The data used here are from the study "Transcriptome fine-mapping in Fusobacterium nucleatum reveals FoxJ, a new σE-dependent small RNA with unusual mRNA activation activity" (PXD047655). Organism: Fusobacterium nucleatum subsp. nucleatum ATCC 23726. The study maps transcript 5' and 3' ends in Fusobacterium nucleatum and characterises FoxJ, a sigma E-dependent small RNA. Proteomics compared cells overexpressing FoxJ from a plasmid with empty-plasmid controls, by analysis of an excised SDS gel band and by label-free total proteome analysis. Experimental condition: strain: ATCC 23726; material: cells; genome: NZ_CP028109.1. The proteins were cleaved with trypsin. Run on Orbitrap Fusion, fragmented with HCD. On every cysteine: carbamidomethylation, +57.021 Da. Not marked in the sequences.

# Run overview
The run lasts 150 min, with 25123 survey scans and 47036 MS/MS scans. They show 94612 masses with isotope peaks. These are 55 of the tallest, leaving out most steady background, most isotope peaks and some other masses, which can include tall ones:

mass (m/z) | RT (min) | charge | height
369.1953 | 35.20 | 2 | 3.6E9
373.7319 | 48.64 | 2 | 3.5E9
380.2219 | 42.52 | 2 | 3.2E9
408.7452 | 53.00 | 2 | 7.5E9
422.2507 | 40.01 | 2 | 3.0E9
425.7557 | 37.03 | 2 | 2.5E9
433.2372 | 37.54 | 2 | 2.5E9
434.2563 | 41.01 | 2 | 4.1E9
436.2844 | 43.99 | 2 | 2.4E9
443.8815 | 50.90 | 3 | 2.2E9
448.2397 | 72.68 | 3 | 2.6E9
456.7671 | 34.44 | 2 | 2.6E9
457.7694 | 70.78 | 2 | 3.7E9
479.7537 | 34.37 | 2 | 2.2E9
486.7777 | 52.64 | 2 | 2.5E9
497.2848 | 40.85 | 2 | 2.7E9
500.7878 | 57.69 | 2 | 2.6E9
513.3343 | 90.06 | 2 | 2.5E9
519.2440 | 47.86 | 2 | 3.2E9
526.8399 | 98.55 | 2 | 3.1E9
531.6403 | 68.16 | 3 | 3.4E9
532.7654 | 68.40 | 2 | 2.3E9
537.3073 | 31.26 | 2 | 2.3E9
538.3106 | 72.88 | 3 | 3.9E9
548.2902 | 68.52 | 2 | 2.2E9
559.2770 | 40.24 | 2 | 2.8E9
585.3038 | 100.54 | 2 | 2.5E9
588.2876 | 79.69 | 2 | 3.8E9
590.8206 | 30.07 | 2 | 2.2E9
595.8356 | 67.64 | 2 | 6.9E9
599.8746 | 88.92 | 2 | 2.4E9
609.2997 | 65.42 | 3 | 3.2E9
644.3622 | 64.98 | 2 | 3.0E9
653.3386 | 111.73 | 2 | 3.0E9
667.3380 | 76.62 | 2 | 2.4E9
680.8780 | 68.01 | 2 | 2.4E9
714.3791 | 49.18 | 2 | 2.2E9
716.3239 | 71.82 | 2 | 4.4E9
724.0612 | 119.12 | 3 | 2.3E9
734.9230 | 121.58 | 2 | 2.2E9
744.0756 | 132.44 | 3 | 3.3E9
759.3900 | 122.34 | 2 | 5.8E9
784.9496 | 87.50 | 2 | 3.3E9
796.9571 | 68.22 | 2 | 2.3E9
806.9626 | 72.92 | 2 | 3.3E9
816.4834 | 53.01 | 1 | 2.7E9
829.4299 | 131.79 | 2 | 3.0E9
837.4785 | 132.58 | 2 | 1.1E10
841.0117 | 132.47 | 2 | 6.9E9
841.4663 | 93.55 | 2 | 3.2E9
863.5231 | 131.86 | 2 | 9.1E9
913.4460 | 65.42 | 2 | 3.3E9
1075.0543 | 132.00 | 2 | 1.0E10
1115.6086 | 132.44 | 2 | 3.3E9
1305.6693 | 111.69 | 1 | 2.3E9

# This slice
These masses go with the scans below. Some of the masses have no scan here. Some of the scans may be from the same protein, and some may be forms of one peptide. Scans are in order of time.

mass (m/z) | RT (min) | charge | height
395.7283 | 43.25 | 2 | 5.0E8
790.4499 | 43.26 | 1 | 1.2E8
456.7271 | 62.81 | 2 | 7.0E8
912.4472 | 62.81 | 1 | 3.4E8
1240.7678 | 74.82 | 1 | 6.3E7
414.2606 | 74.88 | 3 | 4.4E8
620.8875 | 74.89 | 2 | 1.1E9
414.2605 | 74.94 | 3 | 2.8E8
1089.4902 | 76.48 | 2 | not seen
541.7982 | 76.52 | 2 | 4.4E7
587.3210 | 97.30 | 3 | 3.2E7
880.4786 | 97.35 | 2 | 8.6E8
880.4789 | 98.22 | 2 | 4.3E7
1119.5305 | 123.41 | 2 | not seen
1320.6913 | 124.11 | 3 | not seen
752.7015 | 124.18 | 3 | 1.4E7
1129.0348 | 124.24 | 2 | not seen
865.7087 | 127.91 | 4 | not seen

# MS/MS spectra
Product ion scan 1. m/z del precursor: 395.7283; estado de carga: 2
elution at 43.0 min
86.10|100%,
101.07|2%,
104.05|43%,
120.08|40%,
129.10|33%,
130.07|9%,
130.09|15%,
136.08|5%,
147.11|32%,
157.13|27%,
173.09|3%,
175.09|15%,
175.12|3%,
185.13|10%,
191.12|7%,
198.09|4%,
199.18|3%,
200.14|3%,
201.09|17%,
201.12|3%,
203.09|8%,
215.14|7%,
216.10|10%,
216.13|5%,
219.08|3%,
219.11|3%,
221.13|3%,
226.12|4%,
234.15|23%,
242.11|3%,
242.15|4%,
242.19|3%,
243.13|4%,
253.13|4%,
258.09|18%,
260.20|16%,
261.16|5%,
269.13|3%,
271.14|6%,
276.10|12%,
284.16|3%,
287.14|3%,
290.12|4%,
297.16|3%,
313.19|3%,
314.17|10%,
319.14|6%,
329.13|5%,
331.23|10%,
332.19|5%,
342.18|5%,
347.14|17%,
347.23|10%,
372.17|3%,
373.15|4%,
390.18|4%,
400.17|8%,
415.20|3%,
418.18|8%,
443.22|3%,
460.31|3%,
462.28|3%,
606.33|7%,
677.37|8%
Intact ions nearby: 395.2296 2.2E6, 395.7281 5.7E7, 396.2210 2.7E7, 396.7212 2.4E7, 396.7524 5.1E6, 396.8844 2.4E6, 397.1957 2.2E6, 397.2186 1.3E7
Ions assigned: y1 +K = 147.11, y2 +L = 260.20, y3 +A = 331.23, y4 +M = 462.28, y6 +GS = 606.33, y7 +A = 677.37, b2 +IA = 185.13, b3 +G = 242.15, y1-H2O = 129.10, y1-NH3 = 130.09, y2-H2O = 242.19, a2 = 157.13, internal-MA-CO = 175.09, internal-AGS-H2O = 198.09, internal-MA = 203.09, internal-AGS = 216.10, internal-SM = 219.08, internal-GSM-H2O = 258.09, internal-GSM = 276.10, internal-SMA = 290.12, internal-AGSM = 347.14, Imm-L/I = 86.10, Imm-M = 104.05
ID: IAGSMALK
Certainty: 0.99
Protein: Elongation factor G (fusA, Q8R602)

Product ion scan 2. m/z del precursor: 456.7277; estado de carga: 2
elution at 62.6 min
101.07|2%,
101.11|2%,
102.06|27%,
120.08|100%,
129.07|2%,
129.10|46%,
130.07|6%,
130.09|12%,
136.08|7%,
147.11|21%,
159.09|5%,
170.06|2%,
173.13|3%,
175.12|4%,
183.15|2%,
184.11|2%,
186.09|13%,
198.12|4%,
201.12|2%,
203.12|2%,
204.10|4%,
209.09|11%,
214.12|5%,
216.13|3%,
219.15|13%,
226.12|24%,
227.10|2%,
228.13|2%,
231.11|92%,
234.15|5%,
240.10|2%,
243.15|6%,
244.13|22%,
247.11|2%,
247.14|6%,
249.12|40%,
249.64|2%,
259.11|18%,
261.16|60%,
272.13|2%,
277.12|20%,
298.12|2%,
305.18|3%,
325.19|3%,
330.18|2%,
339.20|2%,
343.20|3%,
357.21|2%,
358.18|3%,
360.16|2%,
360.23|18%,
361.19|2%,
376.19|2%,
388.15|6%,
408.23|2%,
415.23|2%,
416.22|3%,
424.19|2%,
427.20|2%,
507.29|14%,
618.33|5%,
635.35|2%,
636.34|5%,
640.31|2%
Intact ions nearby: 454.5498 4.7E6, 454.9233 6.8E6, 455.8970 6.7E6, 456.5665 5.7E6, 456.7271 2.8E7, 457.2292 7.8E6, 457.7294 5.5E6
Ions assigned: y1 +K = 147.11, y2 +N = 261.16, y3 +V = 360.23, y4 +F = 507.29, y5 +E = 636.34, b2 +EF = 277.12, y1-H2O = 129.10, y1-NH3 = 130.09, y2-H2O = 243.15, y2-NH3 = 244.13, y3-NH3 = 343.20, y5-H2O = 618.33, b2-H2O = 259.11, b3-H2O = 388.15, a1 = 102.06, a2 = 249.12, internal-VN = 214.12, internal-FV-CO = 219.15, internal-FV = 247.14, internal-EFV-H2O = 358.18, internal-FVN = 361.19, internal-EFV = 376.19, internal-FEF = 424.19, Imm-K = 101.11, Imm-F = 120.08
ID: EFEFVNK
Certainty: 0.99
Protein: Elongation factor G (fusA, Q8R602)

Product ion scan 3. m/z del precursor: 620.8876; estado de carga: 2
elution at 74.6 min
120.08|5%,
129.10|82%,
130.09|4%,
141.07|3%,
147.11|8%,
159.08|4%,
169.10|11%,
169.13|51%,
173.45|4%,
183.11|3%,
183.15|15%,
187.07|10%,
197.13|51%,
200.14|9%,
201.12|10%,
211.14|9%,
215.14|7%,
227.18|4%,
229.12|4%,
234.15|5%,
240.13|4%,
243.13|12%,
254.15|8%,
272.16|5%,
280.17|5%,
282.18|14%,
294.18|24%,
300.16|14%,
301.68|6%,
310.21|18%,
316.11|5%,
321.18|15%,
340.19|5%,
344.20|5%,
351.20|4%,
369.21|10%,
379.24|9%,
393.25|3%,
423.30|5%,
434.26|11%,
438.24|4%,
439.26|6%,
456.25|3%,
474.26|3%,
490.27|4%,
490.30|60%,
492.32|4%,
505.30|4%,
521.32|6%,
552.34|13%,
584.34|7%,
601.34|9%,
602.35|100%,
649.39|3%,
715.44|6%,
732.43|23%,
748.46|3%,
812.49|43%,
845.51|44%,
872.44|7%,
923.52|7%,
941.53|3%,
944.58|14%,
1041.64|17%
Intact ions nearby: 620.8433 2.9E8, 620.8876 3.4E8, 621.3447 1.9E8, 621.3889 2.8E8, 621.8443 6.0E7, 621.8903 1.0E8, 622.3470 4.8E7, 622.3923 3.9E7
Ions assigned: y1 +K = 147.11, y2 +F = 294.18, y3 +V = 393.25, y4 +P = 490.30, y6 +LE = 732.43, y7 +I = 845.51, y8 +V = 944.58, y9 +P = 1041.64, y9++ = 521.32, b2 +AK = 200.14, y1-H2O = 129.10, y1-NH3 = 130.09, y5-H2O = 601.34, b2-NH3 = 183.11, b3-NH3 = 280.17, b4-NH3 = 379.24, b5-NH3 = 492.32, internal-PVI = 310.21, internal-LEP = 340.19, internal-PVF = 344.20, internal-PVIL = 423.30, internal-LEPV = 439.26, internal-PVILE = 552.34, internal-PVILEP = 649.39, Imm-F = 120.08
ID: AKPVILEPVFK
Certainty: 0.99
Protein: Elongation factor G (fusA, Q8R602)
Another precursor seems to contribute: ADIEPIPALSSK, 2+, precursor 620.84. Ions: b2 = 187.07, y2 = 234.15, b3 = 300.16, y3 = 321.18, y4 = 434.26, y5 = 505.30, y6 = 602.35, y7 = 715.44, y8 = 812.49, y9 = 941.53

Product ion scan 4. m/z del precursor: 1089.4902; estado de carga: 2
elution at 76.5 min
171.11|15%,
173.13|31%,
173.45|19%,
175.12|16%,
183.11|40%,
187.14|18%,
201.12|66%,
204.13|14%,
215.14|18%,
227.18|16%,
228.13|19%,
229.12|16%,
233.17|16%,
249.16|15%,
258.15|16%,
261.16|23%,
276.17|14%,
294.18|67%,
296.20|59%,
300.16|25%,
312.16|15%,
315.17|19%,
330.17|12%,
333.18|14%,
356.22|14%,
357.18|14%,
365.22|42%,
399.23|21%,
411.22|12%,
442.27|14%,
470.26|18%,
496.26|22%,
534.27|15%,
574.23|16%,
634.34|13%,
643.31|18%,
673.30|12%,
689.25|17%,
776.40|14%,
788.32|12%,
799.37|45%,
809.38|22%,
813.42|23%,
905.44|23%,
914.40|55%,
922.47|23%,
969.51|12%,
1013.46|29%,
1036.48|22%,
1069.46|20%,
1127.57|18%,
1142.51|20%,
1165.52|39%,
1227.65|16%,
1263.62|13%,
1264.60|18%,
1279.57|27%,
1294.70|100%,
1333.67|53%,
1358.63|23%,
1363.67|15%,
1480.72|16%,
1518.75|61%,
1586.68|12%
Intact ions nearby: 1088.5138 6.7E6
Ions assigned: y2 +FK = 294.18, y3 +A = 365.22, y4 +M = 496.26, y7 +SSE = 799.37, y8 +D = 914.40, y9 +V = 1013.46, y10 +E = 1142.51, y11 +H = 1279.57, y14 +GSY = 1586.68, b2 +VT = 201.12, b9 = 1036.48, b10 +E = 1165.52, b11 +V = 1264.60, y2-H2O = 276.17, b2-H2O = 183.11, b3-H2O = 296.20, a2 = 173.13
ID: VTLYDGSYHEVDSSEMAFK
Certainty: 0.99
Protein: Elongation factor G (fusA, Q8R602)

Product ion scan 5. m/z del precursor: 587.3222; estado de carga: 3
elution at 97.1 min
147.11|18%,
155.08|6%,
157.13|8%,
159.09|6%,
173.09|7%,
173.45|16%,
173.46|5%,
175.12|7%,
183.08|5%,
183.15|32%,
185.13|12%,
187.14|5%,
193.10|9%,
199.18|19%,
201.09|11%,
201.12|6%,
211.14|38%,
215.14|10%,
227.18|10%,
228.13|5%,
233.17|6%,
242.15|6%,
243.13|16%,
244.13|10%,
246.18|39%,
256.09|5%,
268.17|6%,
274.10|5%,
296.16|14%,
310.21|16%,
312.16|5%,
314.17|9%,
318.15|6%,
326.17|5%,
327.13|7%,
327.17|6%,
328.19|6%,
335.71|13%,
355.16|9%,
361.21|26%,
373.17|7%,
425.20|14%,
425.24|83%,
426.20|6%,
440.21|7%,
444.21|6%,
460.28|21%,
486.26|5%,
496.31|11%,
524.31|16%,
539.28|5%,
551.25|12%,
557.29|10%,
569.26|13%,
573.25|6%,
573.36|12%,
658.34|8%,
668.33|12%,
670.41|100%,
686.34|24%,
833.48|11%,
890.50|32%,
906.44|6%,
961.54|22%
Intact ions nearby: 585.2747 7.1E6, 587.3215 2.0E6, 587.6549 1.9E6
Ions assigned: y1 +K = 147.11, y2 +V = 246.18, y3 +D = 361.21, y4 +V = 460.28, y5 +L = 573.36, y6 +P = 670.41, y6++ = 335.71, y7 +Y = 833.48, y8 +G = 890.50, y9 +A = 961.54, b2 +EA = 201.09, b3 +L = 314.17, b7 = 686.34, b2-H2O = 183.08, b3-H2O = 296.16, b4-H2O = 425.20, b6-H2O = 569.26, b7-H2O = 668.33, a2 = 173.09, a7 = 658.34, internal-AL-CO = 157.13, internal-PL-CO = 183.15, internal-AL = 185.13, internal-PL = 211.14, internal-LE-CO = 215.14, internal-IAG = 242.15, internal-LE = 243.13, internal-SGV = 244.13, internal-ESG-H2O = 256.09, internal-ESG = 274.10, internal-PLV = 310.21, internal-GYP = 318.15, internal-LVD = 328.19, internal-ESGV = 373.17, internal-PLVD = 425.24, internal-PLVDV = 524.31
ID: EALESGVIAGYPLVDVK
Certainty: 0.99
Protein: Elongation factor G (fusA, Q8R602)

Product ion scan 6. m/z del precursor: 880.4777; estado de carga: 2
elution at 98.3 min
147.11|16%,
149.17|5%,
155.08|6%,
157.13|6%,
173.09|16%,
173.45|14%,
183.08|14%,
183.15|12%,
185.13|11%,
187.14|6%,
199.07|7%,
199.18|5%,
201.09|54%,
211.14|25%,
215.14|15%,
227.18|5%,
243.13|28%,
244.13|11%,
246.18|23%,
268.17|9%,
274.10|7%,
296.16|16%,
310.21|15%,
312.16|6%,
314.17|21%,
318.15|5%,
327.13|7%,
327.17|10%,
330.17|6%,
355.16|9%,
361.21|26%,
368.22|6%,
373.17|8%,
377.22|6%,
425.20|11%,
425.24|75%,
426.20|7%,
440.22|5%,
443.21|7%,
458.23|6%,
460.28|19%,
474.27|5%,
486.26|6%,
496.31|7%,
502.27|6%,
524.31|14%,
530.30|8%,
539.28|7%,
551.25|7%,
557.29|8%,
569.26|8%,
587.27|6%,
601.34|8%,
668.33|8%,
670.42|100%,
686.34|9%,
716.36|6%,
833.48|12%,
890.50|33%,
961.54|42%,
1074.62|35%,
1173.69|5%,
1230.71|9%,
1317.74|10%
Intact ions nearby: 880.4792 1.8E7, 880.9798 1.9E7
The same neutral mass as scan 5, at another charge. The peaks in common include scan 5's y1, y2, y3, y4, y6, y7, y8 and y9.
Ions assigned: y1 +K = 147.11, y2 +V = 246.18, y3 +D = 361.21, y4 +V = 460.28, y6 +PL = 670.42, y7 +Y = 833.48, y8 +G = 890.50, y9 +A = 961.54, y10 +I = 1074.62, y11 +V = 1173.69, y12 +G = 1230.71, y13 +S = 1317.74, b2 +EA = 201.09, b3 +L = 314.17, b4 +E = 443.21, b6 +SG = 587.27, b7 +V = 686.34, b2-H2O = 183.08, b3-H2O = 296.16, b4-H2O = 425.20, b6-H2O = 569.26, b7-H2O = 668.33, a2 = 173.09, internal-AL-CO = 157.13, internal-PL-CO = 183.15, internal-AL = 185.13, internal-PL = 211.14, internal-LE-CO = 215.14, internal-LE = 243.13, internal-SGV = 244.13, internal-ESG = 274.10, internal-PLV = 310.21, internal-LES-H2O = 312.16, internal-GYP = 318.15, internal-LES = 330.17, internal-ESGV = 373.17, internal-PLVD = 425.24, internal-PLVDV = 524.31
ID: EALESGVIAGYPLVDVK
Certainty: 0.99
Protein: Elongation factor G (fusA, Q8R602)

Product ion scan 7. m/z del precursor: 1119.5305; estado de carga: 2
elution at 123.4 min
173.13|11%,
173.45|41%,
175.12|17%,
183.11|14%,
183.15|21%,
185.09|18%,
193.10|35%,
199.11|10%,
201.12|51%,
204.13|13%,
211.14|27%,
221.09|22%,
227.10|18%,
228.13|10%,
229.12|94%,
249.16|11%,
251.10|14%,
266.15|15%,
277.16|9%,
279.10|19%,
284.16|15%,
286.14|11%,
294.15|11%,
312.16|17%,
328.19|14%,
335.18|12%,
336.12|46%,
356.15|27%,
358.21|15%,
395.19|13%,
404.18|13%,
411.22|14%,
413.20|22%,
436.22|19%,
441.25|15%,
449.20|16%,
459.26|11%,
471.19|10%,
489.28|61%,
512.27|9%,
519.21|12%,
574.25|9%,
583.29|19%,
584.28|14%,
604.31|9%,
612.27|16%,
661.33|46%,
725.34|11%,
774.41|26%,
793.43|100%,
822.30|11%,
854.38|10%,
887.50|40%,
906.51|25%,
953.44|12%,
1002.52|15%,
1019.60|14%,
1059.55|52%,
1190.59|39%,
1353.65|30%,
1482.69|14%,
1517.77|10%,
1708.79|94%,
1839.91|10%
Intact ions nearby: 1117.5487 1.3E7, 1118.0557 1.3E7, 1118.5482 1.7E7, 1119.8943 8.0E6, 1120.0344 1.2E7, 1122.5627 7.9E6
Ions assigned: y1 +R = 175.12, y4 +LNS = 489.28, y5 +D = 604.31, y6 +G = 661.33, y7 +I = 774.41, y8 +I = 887.50, y9 +D = 1002.52, y10 +G = 1059.55, y11 +M = 1190.59, y12 +Y = 1353.65, y13 +E = 1482.69, y15 +PE = 1708.79, b2 +VE = 229.12, b3 +V = 328.19, b4-H2O = 411.22, b5-H2O = 512.27, a2 = 201.12, internal-TP = 199.11, internal-PE = 227.10, internal-LN = 228.13, internal-GDI = 286.14, internal-PEE = 356.15, internal-PEEY = 519.21
ID: VEVTTPEEYMGDIIGDLNSR
Certainty: 0.99
Protein: Elongation factor G (fusA, Q8R602)

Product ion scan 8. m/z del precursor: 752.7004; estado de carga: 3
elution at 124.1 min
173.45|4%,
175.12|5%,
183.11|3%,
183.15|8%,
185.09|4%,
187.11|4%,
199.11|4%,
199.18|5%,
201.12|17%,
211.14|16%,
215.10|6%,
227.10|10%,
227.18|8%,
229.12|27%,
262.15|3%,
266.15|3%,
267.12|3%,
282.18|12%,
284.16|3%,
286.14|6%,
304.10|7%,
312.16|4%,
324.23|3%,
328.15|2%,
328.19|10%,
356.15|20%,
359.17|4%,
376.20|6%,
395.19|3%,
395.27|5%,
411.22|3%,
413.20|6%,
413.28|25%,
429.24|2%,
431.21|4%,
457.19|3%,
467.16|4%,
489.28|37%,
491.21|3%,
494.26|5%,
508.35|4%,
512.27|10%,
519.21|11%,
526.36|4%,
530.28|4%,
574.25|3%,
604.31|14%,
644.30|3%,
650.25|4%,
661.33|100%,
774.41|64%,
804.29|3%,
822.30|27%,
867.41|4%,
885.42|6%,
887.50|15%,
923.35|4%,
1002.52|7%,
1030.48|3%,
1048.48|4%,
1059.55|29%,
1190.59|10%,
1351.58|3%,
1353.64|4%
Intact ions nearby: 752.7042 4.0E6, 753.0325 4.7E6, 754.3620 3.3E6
Ions assigned: y1 +R = 175.12, y2 +S = 262.15, y3 +N = 376.20, y4 +L = 489.28, y5 +D = 604.31, y6 +G = 661.33, y7 +I = 774.41, y8 +I = 887.50, y9 +D = 1002.52, y10 +G = 1059.55, b2 +VE = 229.12, b3 +V = 328.19, b4 +T = 429.24, b5 +T = 530.28, b8 +PEE = 885.42, b9 +Y = 1048.48, y3-NH3 = 359.17, y6-NH3 = 644.30, b4-H2O = 411.22, b5-H2O = 512.27, b8-H2O = 867.41, b9-H2O = 1030.48, a2 = 201.12, internal-TP = 199.11, internal-II-CO = 199.18, internal-PE = 227.10, internal-II = 227.18, internal-GDI = 286.14, internal-TPE = 328.15, internal-PEE = 356.15, internal-EVTT = 431.21, internal-TPEE = 457.19, internal-PEEY = 519.21
ID: VEVTTPEEYM[Oxidation]GDIIGDLNSR isolated at M+2
Certainty: 0.90
Protein: Elongation factor G (fusA, Q8R602)

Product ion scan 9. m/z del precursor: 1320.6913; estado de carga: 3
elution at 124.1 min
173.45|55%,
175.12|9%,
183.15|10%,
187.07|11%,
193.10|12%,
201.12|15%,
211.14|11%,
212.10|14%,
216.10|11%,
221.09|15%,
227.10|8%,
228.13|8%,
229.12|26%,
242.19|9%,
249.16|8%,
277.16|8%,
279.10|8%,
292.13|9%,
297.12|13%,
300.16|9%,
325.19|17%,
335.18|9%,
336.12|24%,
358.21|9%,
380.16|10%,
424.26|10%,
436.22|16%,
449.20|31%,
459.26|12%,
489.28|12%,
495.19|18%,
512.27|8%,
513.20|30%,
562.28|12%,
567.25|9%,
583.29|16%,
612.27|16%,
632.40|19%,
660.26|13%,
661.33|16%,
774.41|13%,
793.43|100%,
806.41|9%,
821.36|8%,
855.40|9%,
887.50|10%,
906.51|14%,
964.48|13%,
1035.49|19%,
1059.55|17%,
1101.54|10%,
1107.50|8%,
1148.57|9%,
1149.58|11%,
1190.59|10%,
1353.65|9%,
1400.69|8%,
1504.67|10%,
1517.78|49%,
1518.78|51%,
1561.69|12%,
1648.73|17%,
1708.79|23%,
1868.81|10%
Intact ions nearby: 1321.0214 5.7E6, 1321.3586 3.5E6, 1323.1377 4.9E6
Ions assigned: y1 +R = 175.12, y4 +LNS = 489.28, y6 +GD = 661.33, y7 +I = 774.41, y8 +I = 887.50, y10 +GD = 1059.55, y11 +M = 1190.59, y12 +Y = 1353.65, y15 +PEE = 1708.79
ID: QAATKAKPVILEPVFKVEVTTPEEYMGDIIGDLNSR isolated at M+1
Certainty: 0.70
Other possibilities: Q[Deamidated]AATKAKPVILEPVFKVEVTTPEEYMGDIIGDLNSR (0.15)
The 1 Da shift has two readings: isotope or deamidation.
Protein: Elongation factor G (fusA, Q8R602)

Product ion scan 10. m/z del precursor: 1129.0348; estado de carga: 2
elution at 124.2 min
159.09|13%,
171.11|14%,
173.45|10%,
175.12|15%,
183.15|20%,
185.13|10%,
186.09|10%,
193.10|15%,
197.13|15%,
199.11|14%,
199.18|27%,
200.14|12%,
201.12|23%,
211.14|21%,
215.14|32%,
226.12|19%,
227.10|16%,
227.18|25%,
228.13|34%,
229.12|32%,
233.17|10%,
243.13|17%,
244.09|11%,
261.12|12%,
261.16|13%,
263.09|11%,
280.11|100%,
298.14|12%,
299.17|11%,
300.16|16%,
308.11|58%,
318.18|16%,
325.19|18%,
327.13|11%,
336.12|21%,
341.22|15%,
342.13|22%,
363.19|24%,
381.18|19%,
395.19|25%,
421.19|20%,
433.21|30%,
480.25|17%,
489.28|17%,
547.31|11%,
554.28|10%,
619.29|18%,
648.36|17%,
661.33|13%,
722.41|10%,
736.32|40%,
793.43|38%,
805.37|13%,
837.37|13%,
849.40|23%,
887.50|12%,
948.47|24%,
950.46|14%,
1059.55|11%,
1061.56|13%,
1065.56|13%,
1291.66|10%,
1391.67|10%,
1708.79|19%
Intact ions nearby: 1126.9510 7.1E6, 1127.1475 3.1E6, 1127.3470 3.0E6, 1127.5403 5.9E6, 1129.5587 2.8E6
Ions assigned: y1 +R = 175.12, y4 +LNS = 489.28, y6 +GD = 661.33, y8 +II = 887.50, y10 +GD = 1059.55, b2 +VE = 229.12, y14-H2O++ = 805.37, a2 = 201.12
ID: VEVTTPEEYM[Oxidation]GDIIGDLNSR isolated at M+3
Certainty: 0.80
Protein: Elongation factor G (fusA, Q8R602), if the peptide is right

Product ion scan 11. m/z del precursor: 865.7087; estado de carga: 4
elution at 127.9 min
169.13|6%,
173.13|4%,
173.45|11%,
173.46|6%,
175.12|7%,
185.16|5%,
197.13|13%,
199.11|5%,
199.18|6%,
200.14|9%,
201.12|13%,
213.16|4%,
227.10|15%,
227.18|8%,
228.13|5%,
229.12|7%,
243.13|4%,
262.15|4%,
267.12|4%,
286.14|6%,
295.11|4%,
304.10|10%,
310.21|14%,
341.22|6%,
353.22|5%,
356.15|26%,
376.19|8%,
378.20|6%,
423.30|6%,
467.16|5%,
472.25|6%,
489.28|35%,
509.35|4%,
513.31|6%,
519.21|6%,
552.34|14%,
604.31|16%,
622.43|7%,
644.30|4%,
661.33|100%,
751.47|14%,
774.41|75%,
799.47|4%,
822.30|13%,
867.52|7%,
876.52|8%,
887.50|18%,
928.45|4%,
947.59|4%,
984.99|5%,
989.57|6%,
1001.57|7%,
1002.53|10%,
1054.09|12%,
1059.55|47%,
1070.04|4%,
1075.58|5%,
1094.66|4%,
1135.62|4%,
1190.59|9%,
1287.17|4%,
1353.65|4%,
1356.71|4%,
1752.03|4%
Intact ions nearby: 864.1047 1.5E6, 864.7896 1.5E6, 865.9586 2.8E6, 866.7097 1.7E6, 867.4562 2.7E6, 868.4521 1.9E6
Relative to scan 7, the neutral mass is about 1221.76 Da heavier. The peaks in common include that scan's y5, y6, y7, y8, y9, y10, y11 and y12.
Ions assigned: y1 +R = 175.12, y2 +S = 262.15, y3 +N = 376.19, y4 +L = 489.28, y5 +D = 604.31, y6 +G = 661.33, y7 +I = 774.41, y8 +I = 887.50, y9 +D = 1002.53, y10 +G = 1059.55, y11 +M = 1190.59, y12 +Y = 1353.65, b2 +AK = 200.14, b5 +PVI = 509.35, b6 +L = 622.43, b7 +E = 751.47, b9 +PV = 947.59, b10 +F = 1094.66, b16 = 1752.03, b16++ = 876.52, b18++ +PE = 989.57, b19++ +E = 1054.09, b20++ +Y = 1135.62, b23++ +MGD = 1287.17, y4-NH3 = 472.25, y6-NH3 = 644.30, b16-H2O++ = 867.52, internal-PV-CO = 169.13, internal-VT-CO = 173.13, internal-VI-CO = 185.16, internal-PV = 197.13, internal-TP = 199.11, internal-IL-CO = 199.18, internal-VT = 201.12, internal-VI = 213.16, internal-EP = 227.10, internal-IL = 227.18, internal-LN = 228.13, internal-VE = 229.12, internal-LE = 243.13, internal-YM-CO = 267.12, internal-GDI = 286.14, internal-YM = 295.11, internal-MGD = 304.10, internal-PVI = 310.21, internal-PEE = 356.15, internal-PVIL = 423.30, internal-YMGD = 467.16, internal-PEEY = 519.21, internal-PVILE = 552.34
ID: AKPVILEPVFKVEVTTPEEYMGDIIGDLNSR
Certainty: 0.99
Protein: Elongation factor G (fusA, Q8R602)

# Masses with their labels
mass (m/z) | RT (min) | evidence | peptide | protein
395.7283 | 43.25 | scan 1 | IAGSMALK | fusA
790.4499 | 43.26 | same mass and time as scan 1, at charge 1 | IAGSMALK | fusA
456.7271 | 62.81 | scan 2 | EFEFVNK | fusA
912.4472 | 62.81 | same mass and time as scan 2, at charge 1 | EFEFVNK | fusA
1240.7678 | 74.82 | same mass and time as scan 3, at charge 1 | AKPVILEPVFK | fusA
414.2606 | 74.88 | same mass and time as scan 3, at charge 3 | AKPVILEPVFK | fusA
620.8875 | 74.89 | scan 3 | AKPVILEPVFK | fusA
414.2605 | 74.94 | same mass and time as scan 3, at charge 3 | AKPVILEPVFK | fusA
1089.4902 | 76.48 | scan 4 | VTLYDGSYHEVDSSEMAFK | fusA
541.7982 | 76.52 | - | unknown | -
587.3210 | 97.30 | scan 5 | EALESGVIAGYPLVDVK | fusA
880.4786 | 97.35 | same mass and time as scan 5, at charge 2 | EALESGVIAGYPLVDVK | fusA
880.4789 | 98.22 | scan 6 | EALESGVIAGYPLVDVK | fusA
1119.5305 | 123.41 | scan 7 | VEVTTPEEYMGDIIGDLNSR | fusA
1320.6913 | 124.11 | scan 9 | QAATKAKPVILEPVFKVEVTTPEEYMGDIIGDLNSR isolated at M+1 (uncertain) | fusA
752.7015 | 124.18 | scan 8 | VEVTTPEEYM[Oxidation]GDIIGDLNSR isolated at M+2 | fusA
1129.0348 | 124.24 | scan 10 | VEVTTPEEYM[Oxidation]GDIIGDLNSR isolated at M+3 (uncertain) | fusA, if the peptide is right
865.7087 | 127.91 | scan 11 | AKPVILEPVFKVEVTTPEEYMGDIIGDLNSR | fusA

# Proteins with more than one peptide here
- Scans 1, 2, 3, 4, 5, 6, 7, 8, 9 and 11: 8 peptides of Elongation factor G (fusA, Q8R602). These scans cover residues 522-528 and 548-627 of its 693 residues. Scan 10 may belong here too.